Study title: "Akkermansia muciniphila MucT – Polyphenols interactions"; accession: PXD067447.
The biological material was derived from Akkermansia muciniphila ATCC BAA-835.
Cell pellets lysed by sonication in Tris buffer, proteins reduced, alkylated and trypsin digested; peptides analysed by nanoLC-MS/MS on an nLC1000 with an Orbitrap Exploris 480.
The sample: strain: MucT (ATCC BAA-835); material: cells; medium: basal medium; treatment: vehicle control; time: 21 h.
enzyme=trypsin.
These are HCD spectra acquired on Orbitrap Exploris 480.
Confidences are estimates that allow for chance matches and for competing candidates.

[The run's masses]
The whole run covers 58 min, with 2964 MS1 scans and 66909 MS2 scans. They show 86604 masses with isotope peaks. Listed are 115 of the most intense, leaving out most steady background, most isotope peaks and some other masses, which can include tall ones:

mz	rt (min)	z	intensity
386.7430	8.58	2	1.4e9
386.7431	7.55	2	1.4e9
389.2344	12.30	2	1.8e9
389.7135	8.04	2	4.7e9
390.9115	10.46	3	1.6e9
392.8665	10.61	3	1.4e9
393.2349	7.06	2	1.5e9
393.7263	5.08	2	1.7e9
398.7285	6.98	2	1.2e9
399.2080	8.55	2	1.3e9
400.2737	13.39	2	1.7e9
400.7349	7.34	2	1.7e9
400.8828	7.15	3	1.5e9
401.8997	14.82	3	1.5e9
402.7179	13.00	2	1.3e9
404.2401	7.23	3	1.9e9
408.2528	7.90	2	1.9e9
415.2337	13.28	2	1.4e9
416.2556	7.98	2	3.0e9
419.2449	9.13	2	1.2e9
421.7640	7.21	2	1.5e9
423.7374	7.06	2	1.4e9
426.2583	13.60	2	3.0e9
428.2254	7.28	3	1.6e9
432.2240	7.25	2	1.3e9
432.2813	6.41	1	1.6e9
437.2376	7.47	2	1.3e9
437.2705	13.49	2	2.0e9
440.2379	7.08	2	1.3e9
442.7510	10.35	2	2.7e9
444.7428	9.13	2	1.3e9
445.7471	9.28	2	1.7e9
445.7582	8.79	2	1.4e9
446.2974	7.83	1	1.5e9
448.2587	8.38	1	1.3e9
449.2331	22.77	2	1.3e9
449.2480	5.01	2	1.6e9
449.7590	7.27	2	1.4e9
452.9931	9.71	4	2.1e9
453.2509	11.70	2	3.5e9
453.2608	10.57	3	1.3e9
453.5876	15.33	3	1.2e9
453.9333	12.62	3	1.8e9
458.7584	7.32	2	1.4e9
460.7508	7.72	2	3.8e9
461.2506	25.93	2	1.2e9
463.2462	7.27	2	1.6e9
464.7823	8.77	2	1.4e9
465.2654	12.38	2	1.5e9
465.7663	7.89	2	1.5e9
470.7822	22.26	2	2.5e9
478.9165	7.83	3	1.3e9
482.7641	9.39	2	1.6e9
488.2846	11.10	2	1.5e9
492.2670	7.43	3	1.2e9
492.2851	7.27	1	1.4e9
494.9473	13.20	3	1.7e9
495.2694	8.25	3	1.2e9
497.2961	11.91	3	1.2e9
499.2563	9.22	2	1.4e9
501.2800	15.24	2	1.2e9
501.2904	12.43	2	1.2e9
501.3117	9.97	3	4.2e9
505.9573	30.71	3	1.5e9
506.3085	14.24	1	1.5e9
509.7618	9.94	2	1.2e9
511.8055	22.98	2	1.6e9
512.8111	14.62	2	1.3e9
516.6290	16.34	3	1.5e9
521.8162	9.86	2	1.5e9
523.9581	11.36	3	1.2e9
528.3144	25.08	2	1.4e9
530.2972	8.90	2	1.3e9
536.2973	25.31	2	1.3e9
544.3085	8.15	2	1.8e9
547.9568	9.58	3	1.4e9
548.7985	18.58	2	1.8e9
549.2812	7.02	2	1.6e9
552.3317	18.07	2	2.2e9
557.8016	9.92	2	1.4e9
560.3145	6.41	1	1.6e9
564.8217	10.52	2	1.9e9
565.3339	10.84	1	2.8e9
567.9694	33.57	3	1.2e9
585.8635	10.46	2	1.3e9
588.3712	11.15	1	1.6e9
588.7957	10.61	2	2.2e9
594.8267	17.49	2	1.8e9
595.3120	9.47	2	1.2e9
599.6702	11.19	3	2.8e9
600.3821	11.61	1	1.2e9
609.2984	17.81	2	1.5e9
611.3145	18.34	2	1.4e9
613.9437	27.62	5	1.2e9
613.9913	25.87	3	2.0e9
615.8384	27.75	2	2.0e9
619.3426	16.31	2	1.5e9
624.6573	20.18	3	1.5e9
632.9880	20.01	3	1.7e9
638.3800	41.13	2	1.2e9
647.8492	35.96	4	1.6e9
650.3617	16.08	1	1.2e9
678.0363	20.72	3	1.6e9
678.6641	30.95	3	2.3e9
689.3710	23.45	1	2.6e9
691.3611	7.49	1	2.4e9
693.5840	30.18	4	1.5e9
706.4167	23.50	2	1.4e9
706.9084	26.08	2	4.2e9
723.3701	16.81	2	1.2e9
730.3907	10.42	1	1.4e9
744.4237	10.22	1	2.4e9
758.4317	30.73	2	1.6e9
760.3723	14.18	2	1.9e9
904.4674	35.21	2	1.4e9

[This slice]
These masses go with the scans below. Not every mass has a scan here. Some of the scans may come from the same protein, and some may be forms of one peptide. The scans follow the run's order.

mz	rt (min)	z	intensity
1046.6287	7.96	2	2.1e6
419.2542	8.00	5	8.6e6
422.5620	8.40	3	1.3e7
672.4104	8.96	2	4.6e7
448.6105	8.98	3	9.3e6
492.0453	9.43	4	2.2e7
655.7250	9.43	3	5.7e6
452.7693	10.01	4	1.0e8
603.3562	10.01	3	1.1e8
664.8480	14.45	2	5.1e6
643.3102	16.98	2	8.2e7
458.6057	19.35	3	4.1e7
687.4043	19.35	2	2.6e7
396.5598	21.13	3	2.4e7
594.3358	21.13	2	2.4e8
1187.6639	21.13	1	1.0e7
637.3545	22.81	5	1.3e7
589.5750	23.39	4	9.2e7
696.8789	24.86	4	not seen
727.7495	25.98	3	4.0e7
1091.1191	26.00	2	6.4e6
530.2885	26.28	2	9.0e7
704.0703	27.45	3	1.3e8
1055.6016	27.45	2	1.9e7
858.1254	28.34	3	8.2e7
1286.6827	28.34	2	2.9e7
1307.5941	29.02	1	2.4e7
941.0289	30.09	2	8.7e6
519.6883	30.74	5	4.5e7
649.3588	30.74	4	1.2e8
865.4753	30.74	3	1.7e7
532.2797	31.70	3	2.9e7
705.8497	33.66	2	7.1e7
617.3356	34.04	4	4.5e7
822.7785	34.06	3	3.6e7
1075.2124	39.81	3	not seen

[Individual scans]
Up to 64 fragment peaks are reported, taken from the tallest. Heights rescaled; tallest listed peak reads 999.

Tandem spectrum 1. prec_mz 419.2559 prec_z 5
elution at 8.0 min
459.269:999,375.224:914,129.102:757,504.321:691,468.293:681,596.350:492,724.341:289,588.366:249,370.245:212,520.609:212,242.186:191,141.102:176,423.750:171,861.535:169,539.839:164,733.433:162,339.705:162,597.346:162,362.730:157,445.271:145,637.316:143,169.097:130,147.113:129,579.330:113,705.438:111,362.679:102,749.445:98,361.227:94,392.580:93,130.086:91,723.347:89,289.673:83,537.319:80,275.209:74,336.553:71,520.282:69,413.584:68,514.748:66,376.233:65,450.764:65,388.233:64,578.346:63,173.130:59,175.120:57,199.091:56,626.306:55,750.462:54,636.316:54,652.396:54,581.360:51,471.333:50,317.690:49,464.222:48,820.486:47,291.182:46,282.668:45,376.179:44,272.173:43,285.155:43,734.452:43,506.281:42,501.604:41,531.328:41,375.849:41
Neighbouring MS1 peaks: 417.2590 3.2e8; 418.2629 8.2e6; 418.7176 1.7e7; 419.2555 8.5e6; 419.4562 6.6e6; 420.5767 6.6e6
Candidate: KRAPQPAPAPAPSRPVPVKK
Probability: 99%
From: Translation initiation factor IF-2 (infB, B2UQQ3)
Marked peaks:
y1-H2O: 129.102
y1-NH3: 130.086
int. AP-CO: 141.102
y1: 147.113
int. AP: 169.097
y2: 275.209
b5-NH3 2+: 282.668
b5 2+: 291.182
y9 3+: 336.553
b6 2+: 339.705
b7 2+: 375.224
y11 3+: 392.580
b8 2+: 423.750
b9 2+: 459.269
y4: 471.333
y9 2+: 504.321
y10-NH3 2+: 531.328
y10 2+: 539.839
y11 2+: 588.366
b7: 749.445
y16 2+: 820.486

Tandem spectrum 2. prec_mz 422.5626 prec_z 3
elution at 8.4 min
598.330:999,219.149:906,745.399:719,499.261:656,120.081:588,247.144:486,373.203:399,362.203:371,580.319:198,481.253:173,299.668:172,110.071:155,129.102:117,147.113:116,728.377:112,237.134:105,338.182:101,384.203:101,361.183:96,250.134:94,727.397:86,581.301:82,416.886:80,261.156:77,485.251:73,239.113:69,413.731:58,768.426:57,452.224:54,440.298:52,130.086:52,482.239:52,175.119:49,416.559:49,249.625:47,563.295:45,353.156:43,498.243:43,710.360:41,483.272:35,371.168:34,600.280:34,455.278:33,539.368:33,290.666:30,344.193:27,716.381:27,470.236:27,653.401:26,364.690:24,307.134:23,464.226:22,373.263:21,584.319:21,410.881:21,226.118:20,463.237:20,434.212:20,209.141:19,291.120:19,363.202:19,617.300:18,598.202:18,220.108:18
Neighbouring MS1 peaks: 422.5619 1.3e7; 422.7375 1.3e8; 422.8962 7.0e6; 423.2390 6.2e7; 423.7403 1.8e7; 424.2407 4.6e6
Candidate: VRALVNDHGER
Probability: 99%
From: Translation initiation factor IF-2 (infB, B2UQQ3)
Marked peaks:
Imm-H: 110.071
b2-NH3 2+: 120.081
y1: 175.119
y4 2+: 249.625
y5 2+: 307.134
y3: 361.183
p-H2O 3+: 416.559
p-NH3 3+: 416.886
b4: 440.298
y8 2+: 470.236
y4: 498.243
b5: 539.368
b6: 653.401
b7: 768.426
Probably co-isolated: VFVHTNK (2+, m/z 422.74): y1 147.113, b2 247.144, y2 261.156, y3 362.203, b4 483.272, y4 499.261, b5 584.319, y5 598.330, y6 745.399

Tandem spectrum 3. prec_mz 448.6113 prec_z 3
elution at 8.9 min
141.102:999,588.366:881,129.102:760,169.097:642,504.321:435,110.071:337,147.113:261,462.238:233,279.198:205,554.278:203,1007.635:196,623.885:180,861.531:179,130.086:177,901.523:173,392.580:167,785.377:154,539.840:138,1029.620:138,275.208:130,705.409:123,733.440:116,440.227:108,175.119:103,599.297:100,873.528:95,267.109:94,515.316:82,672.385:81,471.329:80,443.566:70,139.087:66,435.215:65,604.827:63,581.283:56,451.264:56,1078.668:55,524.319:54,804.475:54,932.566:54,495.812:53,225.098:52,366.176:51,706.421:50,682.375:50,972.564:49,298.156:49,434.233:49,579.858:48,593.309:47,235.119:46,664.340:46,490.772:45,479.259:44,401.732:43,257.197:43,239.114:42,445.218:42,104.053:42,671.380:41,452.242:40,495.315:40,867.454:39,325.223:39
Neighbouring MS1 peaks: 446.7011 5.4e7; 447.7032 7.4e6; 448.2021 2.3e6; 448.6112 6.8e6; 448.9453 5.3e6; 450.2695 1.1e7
Relative to scan 1, this peptide measures about 748.43 Da lighter. Shared peaks include scan 1's y1, y2, y4, y9 2+, y10 2+, y11 2+ and y11 3+.
Candidate: PAPAPSRPVPVKK
Probability: 99%
From: Translation initiation factor IF-2 (infB, B2UQQ3)
Marked peaks:
y1-H2O: 129.102
y1-NH3: 130.086
a2: 141.102
y1: 147.113
b2: 169.097
y2-H2O: 257.197
y2: 275.208
int. PVK: 325.223
y11 3+: 392.580
y4: 471.329
y9-H2O 2+: 495.315
y9-NH3 2+: 495.812
y9 2+: 504.321
y10 2+: 539.840
y11-NH3 2+: 579.858
y11 2+: 588.366
y12 2+: 623.885
y9: 1007.635
y10: 1078.668

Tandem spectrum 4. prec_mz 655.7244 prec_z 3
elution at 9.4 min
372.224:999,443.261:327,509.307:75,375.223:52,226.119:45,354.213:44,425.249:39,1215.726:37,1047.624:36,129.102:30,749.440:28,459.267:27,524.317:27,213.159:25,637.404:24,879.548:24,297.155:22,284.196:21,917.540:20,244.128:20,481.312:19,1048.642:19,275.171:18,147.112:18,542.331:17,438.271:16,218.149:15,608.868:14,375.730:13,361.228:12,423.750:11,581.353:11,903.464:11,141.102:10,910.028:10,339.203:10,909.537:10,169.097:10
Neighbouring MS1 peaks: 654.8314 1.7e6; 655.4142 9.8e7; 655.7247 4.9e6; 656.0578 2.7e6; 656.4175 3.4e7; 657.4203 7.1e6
Candidate: KRAPQPAPAPAPSRPVPVK isolated at M+1
Probability: 90%
From: Translation initiation factor IF-2 (infB, B2UQQ3)
Marked peaks:
y1-H2O: 129.102
y1: 147.112
b4-H2O 2+: 218.149
b7 2+: 375.223
b8 2+: 423.750
b9 2+: 459.267
y10 2+: 524.317
b5: 581.353
b7: 749.440
y8: 879.548
b18 2+: 909.537
y18-NH3 2+: 910.028
b9: 917.540
y10: 1047.624
y12: 1215.726

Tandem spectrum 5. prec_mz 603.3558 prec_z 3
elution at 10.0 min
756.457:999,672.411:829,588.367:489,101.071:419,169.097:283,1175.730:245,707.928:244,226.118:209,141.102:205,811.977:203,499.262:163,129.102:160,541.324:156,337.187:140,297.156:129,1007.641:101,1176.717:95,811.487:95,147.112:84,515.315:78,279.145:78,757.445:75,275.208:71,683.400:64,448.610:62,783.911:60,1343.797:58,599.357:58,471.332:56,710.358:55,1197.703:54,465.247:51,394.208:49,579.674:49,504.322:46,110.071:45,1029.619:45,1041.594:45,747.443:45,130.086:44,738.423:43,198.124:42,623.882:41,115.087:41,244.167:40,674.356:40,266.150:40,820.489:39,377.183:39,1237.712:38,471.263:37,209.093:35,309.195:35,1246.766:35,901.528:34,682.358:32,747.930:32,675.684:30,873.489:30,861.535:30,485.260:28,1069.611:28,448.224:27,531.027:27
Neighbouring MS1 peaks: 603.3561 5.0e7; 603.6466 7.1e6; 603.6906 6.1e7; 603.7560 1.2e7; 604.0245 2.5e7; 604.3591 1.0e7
Relative to scan 1, this peptide measures about 284.20 Da lighter. Recurring here: that scan's y1, y2, y4, y9 2+, y11 2+ and y16 2+. Shifted by that mass: that scan's b7 to 465.247 (b5 here).
Candidate: APQPAPAPAPSRPVPVKK
Probability: 99%
From: Translation initiation factor IF-2 (infB, B2UQQ3)
Marked peaks:
Imm-Q: 101.071
y1-H2O: 129.102
y1-NH3: 130.086
a2: 141.102
y1: 147.112
b2: 169.097
int. PQ-CO: 198.124
int. PQ: 226.118
int. PAP: 266.150
y2: 275.208
b3-H2O: 279.145
b3: 297.156
int. PAPA: 337.187
b4-NH3: 377.183
b4: 394.208
b5-NH3: 448.224
b5: 465.247
y4: 471.332
y9 2+: 504.322
y17 3+: 579.674
y11 2+: 588.367
y12 2+: 623.882
y13 2+: 672.411
y14 2+: 707.928
y15-H2O 2+: 747.443
y15 2+: 756.457
y16-H2O 2+: 811.487
y16-NH3 2+: 811.977
y16 2+: 820.489
y9: 1007.641
y11: 1175.730
y12: 1246.766
y13: 1343.797

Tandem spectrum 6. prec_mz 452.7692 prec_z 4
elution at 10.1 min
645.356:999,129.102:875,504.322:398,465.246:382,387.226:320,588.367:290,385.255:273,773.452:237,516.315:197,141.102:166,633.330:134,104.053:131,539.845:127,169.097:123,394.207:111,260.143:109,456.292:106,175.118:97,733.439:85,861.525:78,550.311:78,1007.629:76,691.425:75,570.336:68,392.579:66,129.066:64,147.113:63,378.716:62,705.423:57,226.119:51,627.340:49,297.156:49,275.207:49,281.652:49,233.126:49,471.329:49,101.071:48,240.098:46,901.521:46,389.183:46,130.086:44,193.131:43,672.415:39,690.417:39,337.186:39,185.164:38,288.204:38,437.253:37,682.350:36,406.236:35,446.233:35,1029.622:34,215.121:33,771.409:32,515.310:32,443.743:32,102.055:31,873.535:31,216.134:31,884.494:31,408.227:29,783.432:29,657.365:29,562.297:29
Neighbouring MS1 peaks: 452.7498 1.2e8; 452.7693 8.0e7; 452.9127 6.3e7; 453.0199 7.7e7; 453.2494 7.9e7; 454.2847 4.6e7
The same neutral mass as scan 5, at another charge and at about the same time. Recurring here: that scan's b5, y1, y2, y4, y9, y9 2+, y11 2+ and y13 2+.
Candidate: APQPAPAPAPSRPVPVKK
Probability: 98%
From: Translation initiation factor IF-2 (infB, B2UQQ3)
Marked peaks:
Imm-Q: 101.071
y1-H2O: 129.102
y1-NH3: 130.086
a2: 141.102
y1: 147.113
b2: 169.097
y2: 275.207
b3: 297.156
int. PAPA: 337.186
y11 3+: 392.579
b4: 394.207
a5: 437.253
b5: 465.246
y4: 471.329
y9 2+: 504.322
y10 2+: 539.845
b6: 562.297
y11 2+: 588.367
b7: 633.330
y13 2+: 672.415
y9: 1007.629
Probably co-isolated: EQSKLNSNAPIR (3+, m/z 452.91): y1 175.118, y2 288.204, y3 385.255, y4 456.292, y5 570.336, y6 657.365, y7 771.409, y8 884.494

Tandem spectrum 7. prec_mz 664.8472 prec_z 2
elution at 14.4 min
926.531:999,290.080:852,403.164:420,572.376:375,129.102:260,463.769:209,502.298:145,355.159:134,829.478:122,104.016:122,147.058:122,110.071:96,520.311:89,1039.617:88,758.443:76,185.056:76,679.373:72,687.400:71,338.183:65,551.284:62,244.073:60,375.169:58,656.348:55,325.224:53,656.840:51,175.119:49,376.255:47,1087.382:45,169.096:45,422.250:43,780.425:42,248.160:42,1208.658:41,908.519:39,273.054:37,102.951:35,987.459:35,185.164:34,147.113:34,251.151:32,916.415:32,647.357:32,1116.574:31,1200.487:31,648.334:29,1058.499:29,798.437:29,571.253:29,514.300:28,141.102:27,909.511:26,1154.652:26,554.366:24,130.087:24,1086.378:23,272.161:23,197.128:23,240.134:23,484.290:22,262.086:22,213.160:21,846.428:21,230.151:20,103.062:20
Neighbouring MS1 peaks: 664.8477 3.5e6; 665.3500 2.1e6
Candidate: C[Propionamide]DLPAADPVKTK
Probability: 75%
From: Translation initiation factor IF-2 (infB, B2UQQ3), if the peptide is right
Marked peaks:
y1-H2O: 129.102
y1-NH3: 130.087
int. PA-CO: 141.102
a1: 147.058
y1: 147.113
int. PA: 169.096
int. PV: 197.128
y2-H2O: 230.151
int. PAA: 240.134
y2: 248.160
a2: 262.086
b2: 290.080
int. PVK: 325.224
int. PAAD: 355.159
a3: 375.169
y3: 376.255
b3: 403.164
y9 2+: 463.769
y10 2+: 520.311
int. PAADPV: 551.284
y5-H2O: 554.366
b5: 571.253
y5: 572.376
y6: 687.400
y7: 758.443
y8: 829.478
y9-H2O: 908.519
y9-NH3: 909.511
y9: 926.531
y10: 1039.617

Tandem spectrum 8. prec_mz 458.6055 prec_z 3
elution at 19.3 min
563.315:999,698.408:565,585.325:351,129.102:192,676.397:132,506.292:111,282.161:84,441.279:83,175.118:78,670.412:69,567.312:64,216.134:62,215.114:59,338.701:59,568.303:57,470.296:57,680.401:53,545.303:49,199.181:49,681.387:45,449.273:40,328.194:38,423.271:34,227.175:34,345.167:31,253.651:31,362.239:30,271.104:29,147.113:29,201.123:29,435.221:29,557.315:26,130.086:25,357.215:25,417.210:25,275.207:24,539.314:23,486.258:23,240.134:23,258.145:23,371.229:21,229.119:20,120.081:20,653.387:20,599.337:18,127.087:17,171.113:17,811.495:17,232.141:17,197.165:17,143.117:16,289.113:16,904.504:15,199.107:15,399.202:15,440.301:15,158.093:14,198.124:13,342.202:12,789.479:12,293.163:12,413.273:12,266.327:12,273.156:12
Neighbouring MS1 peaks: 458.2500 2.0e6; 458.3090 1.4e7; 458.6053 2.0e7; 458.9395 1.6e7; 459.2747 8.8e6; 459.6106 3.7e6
Candidate: KEVLDLIGGSSKK
Probability: 99%
From: Translation initiation factor IF-2 (infB, B2UQQ3)
Marked peaks:
y1-H2O: 129.102
y1-NH3: 130.086
int. IG-CO: 143.117
y1: 147.113
int. IG: 171.113
int. LI-CO: 199.181
int. EV-CO: 201.123
y4-H2O 2+: 216.134
int. LI: 227.175
int. EV: 229.119
b2-H2O: 240.134
y5 2+: 253.651
b2: 258.145
y6-H2O 2+: 273.156
y2: 275.207
y6 2+: 282.161
int. GGSS: 289.113
b5 2+: 293.163
y7 2+: 338.701
int. EVL: 342.202
b3: 357.215
y3: 362.239
y4: 449.273
b4: 470.296
y5: 506.292
y6-H2O: 545.303
y6: 563.315
b5-H2O: 567.312
b5-NH3: 568.303
b5: 585.325
a6: 670.412
y7: 676.397
b6-H2O: 680.401
b6-NH3: 681.387
b6: 698.408
y8: 789.479
b7: 811.495
y9: 904.504

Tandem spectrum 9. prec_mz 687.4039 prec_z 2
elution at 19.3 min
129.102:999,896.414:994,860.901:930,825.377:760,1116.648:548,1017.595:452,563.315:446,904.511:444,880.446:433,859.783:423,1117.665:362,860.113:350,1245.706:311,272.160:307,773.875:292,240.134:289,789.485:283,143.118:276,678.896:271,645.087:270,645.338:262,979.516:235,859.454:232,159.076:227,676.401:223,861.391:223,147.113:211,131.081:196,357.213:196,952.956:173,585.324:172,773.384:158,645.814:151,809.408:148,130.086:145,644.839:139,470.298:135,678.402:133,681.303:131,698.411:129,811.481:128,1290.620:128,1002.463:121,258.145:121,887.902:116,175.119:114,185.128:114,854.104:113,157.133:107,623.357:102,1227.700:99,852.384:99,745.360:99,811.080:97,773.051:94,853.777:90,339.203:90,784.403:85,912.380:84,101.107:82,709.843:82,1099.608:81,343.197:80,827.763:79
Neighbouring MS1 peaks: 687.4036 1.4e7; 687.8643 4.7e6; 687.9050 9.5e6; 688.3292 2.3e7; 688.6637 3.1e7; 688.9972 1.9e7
Same neutral mass as scan 8, in a different charge state and at about the same time. The peaks in common include scan 8's b4, b5, b6, y1, y6, y7, y8 and y9.
Candidate: KEVLDLIGGSSKK
Probability: 99%
From: Translation initiation factor IF-2 (infB, B2UQQ3)
Marked peaks:
a1: 101.107
y1-H2O: 129.102
y1-NH3: 130.086
y1: 147.113
b2-H2O: 240.134
b2: 258.145
b3-H2O: 339.203
b3: 357.213
b4: 470.298
y6: 563.315
b5: 585.324
y12 2+: 623.357
y7: 676.401
p-H2O 2+: 678.402
p-NH3 2+: 678.896
b6: 698.411
y8: 789.485
y9: 904.511
y10: 1017.595
b11: 1099.608
b12: 1227.700
y12: 1245.706

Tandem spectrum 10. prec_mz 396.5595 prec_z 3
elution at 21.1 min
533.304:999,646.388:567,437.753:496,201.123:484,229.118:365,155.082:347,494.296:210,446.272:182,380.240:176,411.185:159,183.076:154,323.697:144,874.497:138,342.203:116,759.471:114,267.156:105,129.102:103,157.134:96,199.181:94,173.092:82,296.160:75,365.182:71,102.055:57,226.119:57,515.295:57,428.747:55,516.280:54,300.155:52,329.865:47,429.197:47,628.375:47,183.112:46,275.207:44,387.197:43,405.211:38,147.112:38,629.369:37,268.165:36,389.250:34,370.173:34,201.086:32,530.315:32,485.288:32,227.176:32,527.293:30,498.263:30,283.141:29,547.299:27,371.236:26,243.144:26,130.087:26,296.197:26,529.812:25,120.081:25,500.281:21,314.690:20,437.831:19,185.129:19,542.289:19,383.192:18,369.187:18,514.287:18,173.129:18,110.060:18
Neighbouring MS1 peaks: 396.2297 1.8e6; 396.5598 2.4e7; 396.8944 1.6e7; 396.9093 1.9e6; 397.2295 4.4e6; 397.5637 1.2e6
Candidate: EALDLLSGNKK
Probability: 99%
From: Translation initiation factor IF-2 (infB, B2UQQ3)
Marked peaks:
a1: 102.055
y1-H2O: 129.102
y1-NH3: 130.087
y1: 147.112
int. AL-CO: 157.134
a2: 173.092
int. LS-CO: 173.129
b2-H2O: 183.076
int. LS-H2O: 183.112
int. AL: 185.129
int. LL-CO: 199.181
b2: 201.086
int. LS: 201.123
int. LL: 227.176
int. LD: 229.118
int. NK: 243.144
y5 2+: 267.156
y2: 275.207
b3-H2O: 296.160
int. ALD: 300.155
y6-H2O 2+: 314.690
y6 2+: 323.697
y9 3+: 329.865
int. LDL: 342.203
y7-H2O 2+: 371.236
y7 2+: 380.240
int. SGNK: 387.197
y3: 389.250
b4-H2O: 411.185
y8-H2O 2+: 428.747
b4: 429.197
y8 2+: 437.753
y4: 446.272
y9-H2O 2+: 485.288
y9 2+: 494.296
y5-H2O: 515.295
y5-NH3: 516.280
y10 2+: 529.812
y10 2+ iso1: 530.315
y5: 533.304
y6-H2O: 628.375
y6: 646.388
y7: 759.471
y8: 874.497

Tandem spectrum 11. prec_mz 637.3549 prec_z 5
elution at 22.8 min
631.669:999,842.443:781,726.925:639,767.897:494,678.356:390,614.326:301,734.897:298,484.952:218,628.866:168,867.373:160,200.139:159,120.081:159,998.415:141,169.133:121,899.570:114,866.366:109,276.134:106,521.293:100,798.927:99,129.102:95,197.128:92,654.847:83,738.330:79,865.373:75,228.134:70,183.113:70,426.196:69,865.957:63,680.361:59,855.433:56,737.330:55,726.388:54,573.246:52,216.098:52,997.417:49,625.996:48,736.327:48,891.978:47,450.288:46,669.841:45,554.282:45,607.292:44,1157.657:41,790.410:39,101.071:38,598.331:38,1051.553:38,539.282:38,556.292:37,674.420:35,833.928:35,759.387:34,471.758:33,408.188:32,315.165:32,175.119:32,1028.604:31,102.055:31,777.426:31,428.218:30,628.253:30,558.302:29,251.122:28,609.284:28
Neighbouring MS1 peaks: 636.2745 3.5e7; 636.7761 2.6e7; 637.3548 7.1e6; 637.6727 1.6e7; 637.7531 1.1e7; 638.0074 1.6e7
Candidate: GGGVKAQQEPVKEPEPVPVVEEPKATLITR
Probability: 90%
From: Translation initiation factor IF-2 (infB, B2UQQ3)
Marked peaks:
Imm-Q: 101.071
Imm-E: 102.055
y1: 175.119
b9 2+: 428.218
y8 2+: 450.288
y13 3+: 484.952
int. PVVEE: 554.282
b7: 598.331
y11 2+: 628.866
b13 2+: 654.847
y6: 674.420
int. PVKEPE: 680.361
b8: 726.388
y13 2+: 726.925
b15-NH3 2+: 759.387
b15 2+: 767.897
b9: 855.433
b17 2+: 865.957
y8: 899.570
y9: 1028.604
b11: 1051.553
y10: 1157.657

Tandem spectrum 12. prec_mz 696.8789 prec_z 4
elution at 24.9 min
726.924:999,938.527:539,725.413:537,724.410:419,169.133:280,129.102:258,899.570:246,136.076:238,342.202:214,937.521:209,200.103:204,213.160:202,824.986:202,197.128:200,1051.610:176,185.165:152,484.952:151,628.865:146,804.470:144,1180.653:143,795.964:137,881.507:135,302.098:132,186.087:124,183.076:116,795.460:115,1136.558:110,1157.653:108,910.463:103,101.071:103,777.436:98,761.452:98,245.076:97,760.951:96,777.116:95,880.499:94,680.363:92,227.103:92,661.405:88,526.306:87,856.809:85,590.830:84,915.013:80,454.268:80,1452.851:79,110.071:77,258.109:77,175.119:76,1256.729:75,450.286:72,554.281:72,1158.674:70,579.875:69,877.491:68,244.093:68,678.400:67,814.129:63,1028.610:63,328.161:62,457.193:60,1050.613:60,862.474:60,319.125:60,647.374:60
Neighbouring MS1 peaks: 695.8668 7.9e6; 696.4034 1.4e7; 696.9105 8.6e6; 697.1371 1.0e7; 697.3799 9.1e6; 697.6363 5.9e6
Against scan 11, this peptide measures about 398.25 Da lighter. The peaks in common include that scan's y1, y8, y8 2+, y9, y10, y11 2+, y13 2+ and y13 3+.
Candidate: AQQEPVKEPEPVPVVEEPKATLITR
Probability: 90%
From: Translation initiation factor IF-2 (infB, B2UQQ3)
Marked peaks:
Imm-Q: 101.071
y1: 175.119
b2-NH3: 183.076
b2: 200.103
b3: 328.161
y8 2+: 450.286
int. EPVK: 454.268
y13 3+: 484.952
int. PVVEE: 554.281
y11 2+: 628.865
y12 2+: 678.400
int. PVKEPE: 680.363
y13 2+: 726.924
y15 2+: 824.986
y23 3+: 862.474
y16-H2O 2+: 880.499
y8: 899.570
b8: 910.463
y9: 1028.610
b10: 1136.558
y10: 1157.653
y11: 1256.729
y13: 1452.851

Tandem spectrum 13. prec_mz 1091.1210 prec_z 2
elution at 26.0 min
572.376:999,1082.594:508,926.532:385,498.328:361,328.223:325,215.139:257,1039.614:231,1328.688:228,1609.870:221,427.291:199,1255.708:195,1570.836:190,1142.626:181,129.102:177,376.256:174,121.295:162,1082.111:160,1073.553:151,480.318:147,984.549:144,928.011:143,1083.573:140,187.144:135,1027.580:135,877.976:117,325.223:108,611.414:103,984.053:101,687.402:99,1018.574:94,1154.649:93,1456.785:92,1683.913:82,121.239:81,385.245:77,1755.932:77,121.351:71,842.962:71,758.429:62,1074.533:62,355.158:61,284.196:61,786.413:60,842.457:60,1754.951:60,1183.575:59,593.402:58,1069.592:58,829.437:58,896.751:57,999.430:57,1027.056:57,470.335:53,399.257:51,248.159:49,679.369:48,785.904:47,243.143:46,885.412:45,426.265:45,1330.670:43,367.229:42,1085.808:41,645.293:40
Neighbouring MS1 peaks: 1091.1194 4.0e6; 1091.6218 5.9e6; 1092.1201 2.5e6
Candidate: TIIVAINKC[Propionamide]DLPAADPVKTK
Probability: 90%
From: Translation initiation factor IF-2 (infB, B2UQQ3)
Marked peaks:
y1-H2O: 129.102
a2: 187.144
b2: 215.139
int. NK: 243.143
y2: 248.159
int. IVA: 284.196
int. PVK: 325.223
b3: 328.223
int. PAAD: 355.158
y3: 376.256
b4: 427.291
a5: 470.335
b5-H2O: 480.318
b5: 498.328
y5: 572.376
b6-H2O: 593.402
b6: 611.414
y6: 687.402
y15 2+: 842.457
y15 2+ iso1: 842.962
y16 2+: 877.976
y9: 926.532
y18 2+: 984.053
y18 2+ iso1: 984.549
y10: 1039.614
p-H2O 2+: 1082.111
p-NH3 2+: 1082.594
b10: 1142.626
y11: 1154.649
b11: 1255.708
y12: 1328.688
y13: 1456.785
y14: 1570.836
b15: 1609.870
y15: 1683.913
y16: 1754.951

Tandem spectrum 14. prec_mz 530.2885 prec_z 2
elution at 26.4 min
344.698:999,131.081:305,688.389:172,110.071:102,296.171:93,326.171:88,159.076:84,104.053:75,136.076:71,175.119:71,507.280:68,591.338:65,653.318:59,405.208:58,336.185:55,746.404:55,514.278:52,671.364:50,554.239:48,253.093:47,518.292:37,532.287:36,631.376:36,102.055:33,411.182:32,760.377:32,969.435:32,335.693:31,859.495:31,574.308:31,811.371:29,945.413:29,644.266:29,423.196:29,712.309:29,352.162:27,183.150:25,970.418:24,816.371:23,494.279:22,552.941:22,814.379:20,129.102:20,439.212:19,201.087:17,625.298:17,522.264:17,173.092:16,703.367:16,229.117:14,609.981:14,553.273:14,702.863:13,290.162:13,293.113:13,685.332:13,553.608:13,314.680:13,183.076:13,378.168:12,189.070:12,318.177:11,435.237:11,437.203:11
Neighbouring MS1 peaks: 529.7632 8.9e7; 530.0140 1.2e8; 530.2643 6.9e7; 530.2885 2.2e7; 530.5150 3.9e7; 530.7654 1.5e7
Compared with scan 10, this peptide measures about 128.09 Da lighter. The peaks in common include scan 10's b2. Shifted by that mass: scan 10's y4 to 318.177 (y3 here), y5 to 405.208 (y4 here), y6 to 518.292 (y5 here), y7 to 631.376 (y6 here), y8 to 746.404 (y7 here).
Candidate: EALDLLSGNK
Probability: 90%
From: Translation initiation factor IF-2 (infB, B2UQQ3)
Marked peaks:
a1: 102.055
y1-H2O: 129.102
a2: 173.092
b2-H2O: 183.076
b2: 201.087
y3: 318.177
y4: 405.208
b4-H2O: 411.182
y5: 518.292
y6: 631.376
y7: 746.404
y8: 859.495
Probably co-isolated: SAMGLHDVYEPLDPPYRR (4+, m/z 529.76): b2 159.076, y1 175.119, y3 494.279, y4 591.338, y5 688.389, b7 712.309, b8 811.371

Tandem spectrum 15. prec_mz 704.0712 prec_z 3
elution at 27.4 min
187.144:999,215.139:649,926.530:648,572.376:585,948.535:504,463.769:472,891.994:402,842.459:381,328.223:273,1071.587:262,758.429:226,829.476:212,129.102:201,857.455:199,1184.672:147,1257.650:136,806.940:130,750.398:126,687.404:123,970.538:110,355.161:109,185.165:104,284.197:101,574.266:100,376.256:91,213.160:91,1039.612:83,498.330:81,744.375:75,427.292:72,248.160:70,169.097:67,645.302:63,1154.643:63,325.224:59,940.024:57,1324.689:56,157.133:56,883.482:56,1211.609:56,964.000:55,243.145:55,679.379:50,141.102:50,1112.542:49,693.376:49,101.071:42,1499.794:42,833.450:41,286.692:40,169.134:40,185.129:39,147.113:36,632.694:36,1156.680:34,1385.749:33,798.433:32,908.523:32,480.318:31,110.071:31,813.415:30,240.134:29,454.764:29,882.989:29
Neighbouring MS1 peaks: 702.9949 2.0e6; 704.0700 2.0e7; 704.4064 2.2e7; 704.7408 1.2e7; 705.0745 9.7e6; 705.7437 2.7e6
Relative to scan 13, this peptide measures about 71.04 Da lighter. Recurring here: scan 13's b5, y2, y3, y5, y6, y9, y10 and y11. Shifted by that mass: scan 13's b10 to 1071.587, b11 to 1184.672, y12 to 1257.650, y13 to 1385.749, y14 to 1499.794.
Candidate: TIIVAINKCDLPAADPVKTK
Probability: 99%
From: Translation initiation factor IF-2 (infB, B2UQQ3)
Marked peaks:
y1-H2O: 129.102
int. PA-CO: 141.102
y1: 147.113
int. AI-CO: 157.133
int. PA: 169.097
int. AI: 185.129
int. IV-CO: 185.165
a2: 187.144
int. IV: 213.160
b2: 215.139
int. PAA: 240.134
int. NK: 243.145
y2: 248.160
int. IVA: 284.197
y5 2+: 286.692
int. PVK: 325.224
b3: 328.223
int. PAAD: 355.161
y3: 376.256
b4: 427.292
y9-H2O 2+: 454.764
y9 2+: 463.769
b5-H2O: 480.318
b5: 498.330
y5: 572.376
y18 3+: 632.694
y6: 687.404
y13 2+: 693.376
y14 2+: 750.398
y15-NH3 2+: 798.433
y15 2+: 806.940
y8: 829.476
y16-H2O 2+: 833.450
y16 2+: 842.459
y17-H2O 2+: 882.989
y17-NH3 2+: 883.482
y17 2+: 891.994
y9-H2O: 908.523
y9: 926.530
y18-NH3 2+: 940.024
y18 2+: 948.535
y10: 1039.612
b10: 1071.587
y11: 1154.643
a11: 1156.680
b11: 1184.672
y12: 1257.650
y13: 1385.749
y14: 1499.794

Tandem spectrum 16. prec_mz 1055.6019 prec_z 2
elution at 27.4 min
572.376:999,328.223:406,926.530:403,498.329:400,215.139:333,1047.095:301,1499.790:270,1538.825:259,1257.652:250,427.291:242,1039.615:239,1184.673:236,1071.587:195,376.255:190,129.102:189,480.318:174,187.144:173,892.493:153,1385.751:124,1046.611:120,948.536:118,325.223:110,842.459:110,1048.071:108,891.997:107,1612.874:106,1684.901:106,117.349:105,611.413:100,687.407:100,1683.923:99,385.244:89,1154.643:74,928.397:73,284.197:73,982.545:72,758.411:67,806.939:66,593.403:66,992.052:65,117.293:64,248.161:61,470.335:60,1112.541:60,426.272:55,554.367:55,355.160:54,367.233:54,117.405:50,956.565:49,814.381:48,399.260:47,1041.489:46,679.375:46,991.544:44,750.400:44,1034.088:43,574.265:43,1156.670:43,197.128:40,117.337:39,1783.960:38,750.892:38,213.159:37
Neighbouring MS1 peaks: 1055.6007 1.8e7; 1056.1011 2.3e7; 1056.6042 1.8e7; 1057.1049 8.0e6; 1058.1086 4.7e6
The same neutral mass as scan 15, at another charge and at about the same time. Recurring here: scan 15's y12, y13, y14, y14 2+, y15 2+, y16 2+, y17 2+ and y18 2+.
Candidate: TIIVAINKCDLPAADPVKTK
Probability: 99%
From: Translation initiation factor IF-2 (infB, B2UQQ3)
Marked peaks:
y1-H2O: 129.102
a2: 187.144
b2-H2O: 197.128
int. IV: 213.159
b2: 215.139
y2: 248.161
int. IVA: 284.197
int. PVK: 325.223
b3: 328.223
int. PAAD: 355.160
y3: 376.255
int. PVKT: 426.272
b4: 427.291
a5: 470.335
b5-H2O: 480.318
b5: 498.329
y5-H2O: 554.367
y5: 572.376
b6-H2O: 593.403
b6: 611.413
y6: 687.407
y14 2+: 750.400
y15 2+: 806.939
y16 2+: 842.459
y17 2+: 891.997
y17 2+ iso1: 892.493
y9: 926.530
y18 2+: 948.536
b9: 956.565
b19 2+: 982.545
y10: 1039.615
p-NH3 2+: 1047.095
b10: 1071.587
y11: 1154.643
a11: 1156.670
b11: 1184.673
y12: 1257.652
y13: 1385.751
y14: 1499.790
b15: 1538.825
y15: 1612.874
y16: 1683.923

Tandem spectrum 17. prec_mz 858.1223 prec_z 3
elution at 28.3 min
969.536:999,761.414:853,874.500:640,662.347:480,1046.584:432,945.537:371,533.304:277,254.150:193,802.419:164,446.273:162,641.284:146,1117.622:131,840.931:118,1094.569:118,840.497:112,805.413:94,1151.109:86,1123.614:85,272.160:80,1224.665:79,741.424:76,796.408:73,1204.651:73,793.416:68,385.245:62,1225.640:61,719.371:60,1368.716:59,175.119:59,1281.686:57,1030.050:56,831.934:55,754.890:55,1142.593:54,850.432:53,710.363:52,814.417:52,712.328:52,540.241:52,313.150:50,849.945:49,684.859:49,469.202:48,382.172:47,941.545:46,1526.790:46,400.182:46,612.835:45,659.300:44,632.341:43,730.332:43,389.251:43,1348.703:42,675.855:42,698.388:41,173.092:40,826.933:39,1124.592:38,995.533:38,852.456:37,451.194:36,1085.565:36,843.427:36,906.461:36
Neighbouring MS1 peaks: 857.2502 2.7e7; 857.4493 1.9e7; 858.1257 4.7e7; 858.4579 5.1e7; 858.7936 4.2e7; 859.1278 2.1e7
Candidate: ASIIEARVEPGTGSSATAIVESGTIR
Probability: 99%
From: Translation initiation factor IF-2 (infB, B2UQQ3)
Marked peaks:
int. AT: 173.092
y1: 175.119
b3-H2O: 254.150
b3: 272.160
int. PGTG: 313.150
b4: 385.245
y3: 389.251
int. PGTGS: 400.182
y4: 446.273
y5: 533.304
b12 2+: 612.835
b13-H2O 2+: 632.341
y6: 662.347
b14-H2O 2+: 675.855
b14 2+: 684.859
b15-H2O 2+: 719.371
b7: 741.424
b16-H2O 2+: 754.890
y7: 761.414
y17-H2O 2+: 793.416
y17 2+: 802.419
b17-H2O 2+: 805.413
b17 2+: 814.417
b8: 840.497
b18-H2O 2+: 840.931
b18 2+: 849.945
p-NH3 3+: 852.456
y8: 874.500
a9: 941.545
y9: 945.537
b9: 969.536
y21 2+: 1030.050
y10: 1046.584
y22-H2O 2+: 1085.565
y22 2+: 1094.569
y11: 1117.622
b11: 1123.614
y23-NH3 2+: 1142.593
y23 2+: 1151.109
y12: 1204.651
b12: 1224.665
b13: 1281.686
y14: 1348.703
b14: 1368.716
b16: 1526.790

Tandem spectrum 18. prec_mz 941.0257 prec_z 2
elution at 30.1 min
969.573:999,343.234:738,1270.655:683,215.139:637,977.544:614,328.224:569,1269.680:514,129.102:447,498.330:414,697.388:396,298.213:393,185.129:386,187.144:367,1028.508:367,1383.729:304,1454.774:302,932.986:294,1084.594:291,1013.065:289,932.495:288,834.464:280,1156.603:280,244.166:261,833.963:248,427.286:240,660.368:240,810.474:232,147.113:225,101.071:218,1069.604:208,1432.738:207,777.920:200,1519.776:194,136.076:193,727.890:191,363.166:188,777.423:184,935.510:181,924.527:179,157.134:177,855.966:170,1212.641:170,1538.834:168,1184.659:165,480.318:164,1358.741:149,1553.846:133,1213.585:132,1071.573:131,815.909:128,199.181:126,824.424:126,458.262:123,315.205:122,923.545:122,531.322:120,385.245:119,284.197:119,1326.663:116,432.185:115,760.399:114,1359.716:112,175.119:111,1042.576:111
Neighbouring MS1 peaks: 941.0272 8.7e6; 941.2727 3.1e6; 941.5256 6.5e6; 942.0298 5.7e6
Compared with scan 16, the neutral mass is about 229.15 Da lighter. The peaks in common include that scan's b2, b3, b4, b5, b11 and b15. Moved by the same mass: scan 16's y6 to 458.262 (y4 here), y9 to 697.388 (y7 here), y10 to 810.474 (y8 here), y12 to 1028.508 (y10 here), y13 to 1156.603 (y11 here).
Candidate: TIIVAINKCDLPAADPVK
Probability: 90%
From: Translation initiation factor IF-2 (infB, B2UQQ3)
Marked peaks:
y1-H2O: 129.102
y1: 147.113
int. AI-CO: 157.134
int. AI: 185.129
a2: 187.144
b2: 215.139
int. IVA: 284.197
b3: 328.224
y3: 343.234
b4: 427.286
y4: 458.262
b5-H2O: 480.318
b5: 498.330
y7: 697.388
y14 2+: 727.890
y15 2+: 777.423
y15 2+ iso1: 777.920
y8: 810.474
y16 2+: 833.963
y16 2+ iso1: 834.464
y10: 1028.508
y11: 1156.603
b11: 1184.659
y12: 1270.655
y13: 1383.729
y14: 1454.774
b15: 1538.834
y15: 1553.846

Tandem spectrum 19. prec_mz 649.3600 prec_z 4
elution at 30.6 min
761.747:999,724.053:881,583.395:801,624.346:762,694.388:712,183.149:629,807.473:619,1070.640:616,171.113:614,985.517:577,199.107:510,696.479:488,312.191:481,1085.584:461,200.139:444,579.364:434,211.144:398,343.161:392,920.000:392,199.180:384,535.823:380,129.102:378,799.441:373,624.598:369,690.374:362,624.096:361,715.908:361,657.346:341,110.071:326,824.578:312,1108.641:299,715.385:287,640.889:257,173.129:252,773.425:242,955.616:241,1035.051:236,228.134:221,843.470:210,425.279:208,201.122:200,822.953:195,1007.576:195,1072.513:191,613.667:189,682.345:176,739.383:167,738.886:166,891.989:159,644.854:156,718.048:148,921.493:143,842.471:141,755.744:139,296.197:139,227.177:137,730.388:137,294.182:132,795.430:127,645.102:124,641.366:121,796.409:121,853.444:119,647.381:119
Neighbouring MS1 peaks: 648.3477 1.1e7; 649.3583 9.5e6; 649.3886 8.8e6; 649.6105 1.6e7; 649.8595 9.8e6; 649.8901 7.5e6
Candidate: TPIITVMGHVDHGKTSLLDYIRK
Probability: 99%
From: Translation initiation factor IF-2 (infB, B2UQQ3)
Marked peaks:
Imm-H: 110.071
y1-H2O: 129.102
a2: 171.113
int. TV-CO: 173.129
int. PI-CO: 183.149
b2: 199.107
int. II-CO: 199.180
y3-NH3 2+: 200.139
int. TV: 201.122
int. PI: 211.144
int. II: 227.177
b3-H2O: 294.182
b3: 312.191
b4: 425.279
y4: 579.364
y16 3+: 613.667
y22 4+: 624.096
y22 4+ iso1: 624.346
y22 4+ iso2: 624.598
p-H2O 4+: 644.854
p-NH3 4+: 645.102
y11 2+: 647.381
y17 3+: 657.346
y18 3+: 690.374
y5: 694.388
y12 2+: 715.908
y19 3+: 724.053
y20 3+: 761.747
y13 2+: 773.425
y21 3+: 799.441
y6: 807.473
y14 2+: 822.953
y16 2+: 920.000
y17 2+: 985.517
y8: 1007.576
y18 2+: 1035.051
y19 2+: 1085.584
y9: 1108.641
Probably co-isolated: NIDMKIPLVVR (2+, m/z 649.39): b2 228.134, b3 343.161, y5 583.395, y6 696.479, b6 715.385, y8 955.616, y9 1070.640

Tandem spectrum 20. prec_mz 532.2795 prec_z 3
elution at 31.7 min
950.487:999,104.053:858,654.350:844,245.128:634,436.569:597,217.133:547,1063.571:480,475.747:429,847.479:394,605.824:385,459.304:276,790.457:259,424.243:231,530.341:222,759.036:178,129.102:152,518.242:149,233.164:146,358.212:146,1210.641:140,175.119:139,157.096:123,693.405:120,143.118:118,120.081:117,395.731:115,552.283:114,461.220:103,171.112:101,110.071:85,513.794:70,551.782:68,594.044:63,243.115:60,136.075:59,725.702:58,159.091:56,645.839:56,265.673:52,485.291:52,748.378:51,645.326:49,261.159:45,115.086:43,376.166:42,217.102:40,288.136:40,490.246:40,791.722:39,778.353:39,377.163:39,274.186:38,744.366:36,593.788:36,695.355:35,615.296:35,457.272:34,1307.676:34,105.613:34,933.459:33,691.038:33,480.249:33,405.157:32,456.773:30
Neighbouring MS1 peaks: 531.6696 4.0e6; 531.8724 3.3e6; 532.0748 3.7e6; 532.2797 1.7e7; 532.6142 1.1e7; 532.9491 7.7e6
Candidate: VGMPFICGPYAGKVR
Probability: 99%
From: Translation initiation factor IF-2 (infB, B2UQQ3)
Marked peaks:
Imm-M: 104.053
Imm-F: 120.081
a2: 129.102
Imm-Y: 136.075
b2: 157.096
y1: 175.119
int. IC: 217.102
int. PF-CO: 217.133
int. FI-CO: 233.164
int. PF: 245.128
int. FI: 261.159
y5 2+: 265.673
y2: 274.186
b3: 288.136
int. PFI: 358.212
int. MPF: 376.166
y7 2+: 395.731
y8 2+: 424.243
y12 3+: 436.569
y4: 459.304
int. PFIC: 461.220
y9 2+: 475.747
y13 3+: 480.249
int. PFICG: 518.242
y5: 530.341
y11 2+: 605.824
int. PFICGP: 615.296
y12-NH3 2+: 645.839
y12 2+: 654.350
y6: 693.405
y14 2+: 748.378
y7: 790.457
y8: 847.479
y9-NH3: 933.459
y9: 950.487
y10: 1063.571
y11: 1210.641

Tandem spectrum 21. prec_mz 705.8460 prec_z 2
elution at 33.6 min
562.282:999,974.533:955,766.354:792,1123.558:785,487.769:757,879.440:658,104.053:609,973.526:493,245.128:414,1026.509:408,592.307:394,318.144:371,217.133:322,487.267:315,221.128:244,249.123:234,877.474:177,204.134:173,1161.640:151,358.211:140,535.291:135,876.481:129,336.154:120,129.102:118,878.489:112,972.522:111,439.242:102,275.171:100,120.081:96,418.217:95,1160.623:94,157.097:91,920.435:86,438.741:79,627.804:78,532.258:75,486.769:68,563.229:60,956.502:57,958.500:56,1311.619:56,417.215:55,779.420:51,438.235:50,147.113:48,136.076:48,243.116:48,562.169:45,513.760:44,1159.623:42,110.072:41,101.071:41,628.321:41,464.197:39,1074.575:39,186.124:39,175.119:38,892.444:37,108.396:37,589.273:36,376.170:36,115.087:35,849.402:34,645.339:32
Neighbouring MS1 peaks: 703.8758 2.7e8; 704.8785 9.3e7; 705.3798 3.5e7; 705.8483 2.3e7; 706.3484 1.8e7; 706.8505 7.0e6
Against scan 20, this peptide measures about 184.14 Da lighter. The peaks in common include scan 20's b2. Shifted by that mass, divided by the ion's charge: scan 20's y4 to 275.171 (y3 here), y9 to 766.354 (y7 here), y10 to 879.440 (y8 here), y11 to 1026.509 (y9 here), y11 2+ to 513.760 (y9 2+ here).
Candidate: VGMPFIC[Propionamide]GPYAGK
Probability: 90%
From: Translation initiation factor IF-2 (infB, B2UQQ3)
Marked peaks:
Imm-M: 104.053
Imm-F: 120.081
a2: 129.102
Imm-Y: 136.076
y1: 147.113
b2: 157.097
y2-H2O: 186.124
y2: 204.134
int. PF-CO: 217.133
int. PF: 245.128
y3: 275.171
int. GPY: 318.144
int. PFI: 358.211
int. MPF: 376.170
y4: 438.235
y9 2+: 513.760
b5: 532.258
y5: 535.291
y10 2+: 562.282
y6: 592.307
y11 2+: 627.804
b6: 645.339
y7: 766.354
y8: 879.440
y9: 1026.509
y10: 1123.558
y12: 1311.619

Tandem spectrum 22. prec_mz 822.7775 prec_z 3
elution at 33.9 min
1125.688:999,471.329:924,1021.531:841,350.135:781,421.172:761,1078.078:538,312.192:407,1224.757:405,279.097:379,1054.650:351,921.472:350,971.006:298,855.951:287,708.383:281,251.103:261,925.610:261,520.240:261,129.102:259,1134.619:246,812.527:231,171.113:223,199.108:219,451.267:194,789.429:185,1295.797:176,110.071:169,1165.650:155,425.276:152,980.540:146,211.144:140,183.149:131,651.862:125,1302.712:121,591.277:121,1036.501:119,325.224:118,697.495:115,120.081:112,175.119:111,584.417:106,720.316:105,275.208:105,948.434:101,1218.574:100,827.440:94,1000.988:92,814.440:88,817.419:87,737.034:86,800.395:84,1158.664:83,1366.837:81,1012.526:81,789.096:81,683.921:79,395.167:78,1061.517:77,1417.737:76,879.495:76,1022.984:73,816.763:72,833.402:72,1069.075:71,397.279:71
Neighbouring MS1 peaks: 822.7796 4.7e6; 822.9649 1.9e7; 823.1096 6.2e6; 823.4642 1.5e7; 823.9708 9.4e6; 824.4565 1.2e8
Relative to scan 19, the neutral mass is about 128.10 Da lighter. Recurring here: scan 19's b2, b3 and b4. Moved by the same mass, divided by the ion's charge: scan 19's y4 to 451.267 (y3 here), y8 to 879.495 (y7 here), y9 to 980.540 (y8 here), y12 2+ to 651.862 (y11 2+ here), y16 2+ to 855.951 (y15 2+ here).
Candidate: TPIITVMGHVDHGKTSLLDYIR
Probability: 99%
From: Translation initiation factor IF-2 (infB, B2UQQ3)
Marked peaks:
Imm-H: 110.071
a2: 171.113
y1: 175.119
b2: 199.108
b3: 312.192
a4: 397.279
b4: 425.276
y3: 451.267
y11 2+: 651.862
y21 3+: 789.096
y21 3+ iso1: 789.429
y14 2+: 827.440
y15 2+: 855.951
y7: 879.495
y16 2+: 921.472
y17 2+: 971.006
y8: 980.540
y18-H2O 2+: 1012.526
y18 2+: 1021.531
y19-H2O 2+: 1069.075
y19 2+: 1078.078
y20 2+: 1134.619
y10: 1165.650
y11: 1302.712
y12: 1417.737
Probably co-isolated: DYAAVAELDIIPVKK (2+, m/z 822.97): y2 275.208, b2 279.097, b3 350.135, b4 421.172, y4 471.329, b5 520.240, y5 584.417, b6 591.277, y6 697.495, b7 720.316, y7 812.527, b8 833.402, y8 925.610, b9 948.434, y9 1054.650, b10 1061.517, y10 1125.688, y11 1224.757, y12 1295.797, y13 1366.837

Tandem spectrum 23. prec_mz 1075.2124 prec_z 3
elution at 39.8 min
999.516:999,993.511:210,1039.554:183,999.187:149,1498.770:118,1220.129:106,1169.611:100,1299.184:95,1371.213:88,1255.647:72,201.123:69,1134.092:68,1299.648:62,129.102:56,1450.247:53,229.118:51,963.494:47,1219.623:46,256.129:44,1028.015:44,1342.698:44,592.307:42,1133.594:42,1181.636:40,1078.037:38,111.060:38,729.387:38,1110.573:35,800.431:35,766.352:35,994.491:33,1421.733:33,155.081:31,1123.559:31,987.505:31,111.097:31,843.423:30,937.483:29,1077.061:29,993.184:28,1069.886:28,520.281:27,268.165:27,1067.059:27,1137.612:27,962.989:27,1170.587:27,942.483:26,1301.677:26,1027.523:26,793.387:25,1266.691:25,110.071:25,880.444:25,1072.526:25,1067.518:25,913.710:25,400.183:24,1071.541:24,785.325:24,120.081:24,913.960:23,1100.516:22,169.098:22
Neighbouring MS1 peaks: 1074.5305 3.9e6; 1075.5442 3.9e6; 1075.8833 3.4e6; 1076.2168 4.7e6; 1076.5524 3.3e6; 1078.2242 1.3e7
Candidate: VEPGTGSSATAIVESGTIRVGMPFIC[Propionamide]GPYAGK
Probability: 40%
From: Translation initiation factor IF-2 (infB, B2UQQ3), if the peptide is right
Marked peaks:
Imm-F: 120.081
y1-H2O: 129.102
a2: 201.123
b2: 229.118
y6: 592.307
y7: 766.352
y18 2+: 962.989
y18 2+ iso1: 963.494
y19 2+: 1027.523
b12: 1071.541
y20 2+: 1077.061
y10: 1123.559
y21 2+: 1133.594
y21 2+ iso1: 1134.092
b13: 1170.587
y23 2+: 1219.623
y23 2+ iso1: 1220.129
b14: 1299.648

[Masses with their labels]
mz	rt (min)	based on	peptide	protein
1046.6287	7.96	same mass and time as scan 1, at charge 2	KRAPQPAPAPAPSRPVPVKK	infB
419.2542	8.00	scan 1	KRAPQPAPAPAPSRPVPVKK	infB
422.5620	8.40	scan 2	VRALVNDHGER	infB
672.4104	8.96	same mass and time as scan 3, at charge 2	PAPAPSRPVPVKK	infB
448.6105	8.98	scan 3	PAPAPSRPVPVKK	infB
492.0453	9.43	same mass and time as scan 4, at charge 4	KRAPQPAPAPAPSRPVPVK isolated at M+1	infB
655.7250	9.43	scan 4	KRAPQPAPAPAPSRPVPVK isolated at M+1	infB
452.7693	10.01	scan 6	APQPAPAPAPSRPVPVKK	infB
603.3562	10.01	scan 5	APQPAPAPAPSRPVPVKK	infB
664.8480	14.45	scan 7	C[Propionamide]DLPAADPVKTK (uncertain)	infB, if the peptide is right
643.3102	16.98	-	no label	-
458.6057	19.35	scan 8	KEVLDLIGGSSKK	infB
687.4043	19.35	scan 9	KEVLDLIGGSSKK	infB
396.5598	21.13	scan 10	EALDLLSGNKK	infB
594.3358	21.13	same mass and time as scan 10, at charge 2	EALDLLSGNKK	infB
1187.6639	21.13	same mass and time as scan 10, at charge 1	EALDLLSGNKK	infB
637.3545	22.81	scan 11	GGGVKAQQEPVKEPEPVPVVEEPKATLITR	infB
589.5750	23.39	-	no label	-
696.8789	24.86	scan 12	AQQEPVKEPEPVPVVEEPKATLITR	infB
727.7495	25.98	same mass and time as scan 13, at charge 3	TIIVAINKC[Propionamide]DLPAADPVKTK	infB
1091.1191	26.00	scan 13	TIIVAINKC[Propionamide]DLPAADPVKTK	infB
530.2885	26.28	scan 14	EALDLLSGNK	infB
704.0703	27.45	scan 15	TIIVAINKCDLPAADPVKTK	infB
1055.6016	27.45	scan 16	TIIVAINKCDLPAADPVKTK	infB
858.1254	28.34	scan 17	ASIIEARVEPGTGSSATAIVESGTIR	infB
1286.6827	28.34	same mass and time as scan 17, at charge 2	ASIIEARVEPGTGSSATAIVESGTIR	infB
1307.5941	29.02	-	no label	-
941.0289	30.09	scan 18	TIIVAINKCDLPAADPVK	infB
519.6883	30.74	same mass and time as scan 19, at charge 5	TPIITVMGHVDHGKTSLLDYIRK	infB
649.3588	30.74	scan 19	TPIITVMGHVDHGKTSLLDYIRK	infB
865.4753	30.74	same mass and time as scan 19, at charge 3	TPIITVMGHVDHGKTSLLDYIRK	infB
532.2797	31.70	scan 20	VGMPFICGPYAGKVR	infB
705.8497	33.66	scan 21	VGMPFIC[Propionamide]GPYAGK	infB
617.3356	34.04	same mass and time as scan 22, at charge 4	TPIITVMGHVDHGKTSLLDYIR	infB
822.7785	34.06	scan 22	TPIITVMGHVDHGKTSLLDYIR	infB
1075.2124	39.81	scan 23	VEPGTGSSATAIVESGTIRVGMPFIC[Propionamide]GPYAGK (only a guess)	infB, if the peptide is right

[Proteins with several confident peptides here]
- Scans 1, 2, 3, 4, 5, 6, 8, 9, 10, 11, 12, 13, 14, 15, 16, 17, 18, 19, 20, 21 and 22: 17 peptides of Translation initiation factor IF-2 (infB, B2UQQ3). These scans cover residues 12-55, 155-207, 286-305 and 361-410 of its 683 residues. Scans 7 and 23 may belong here too.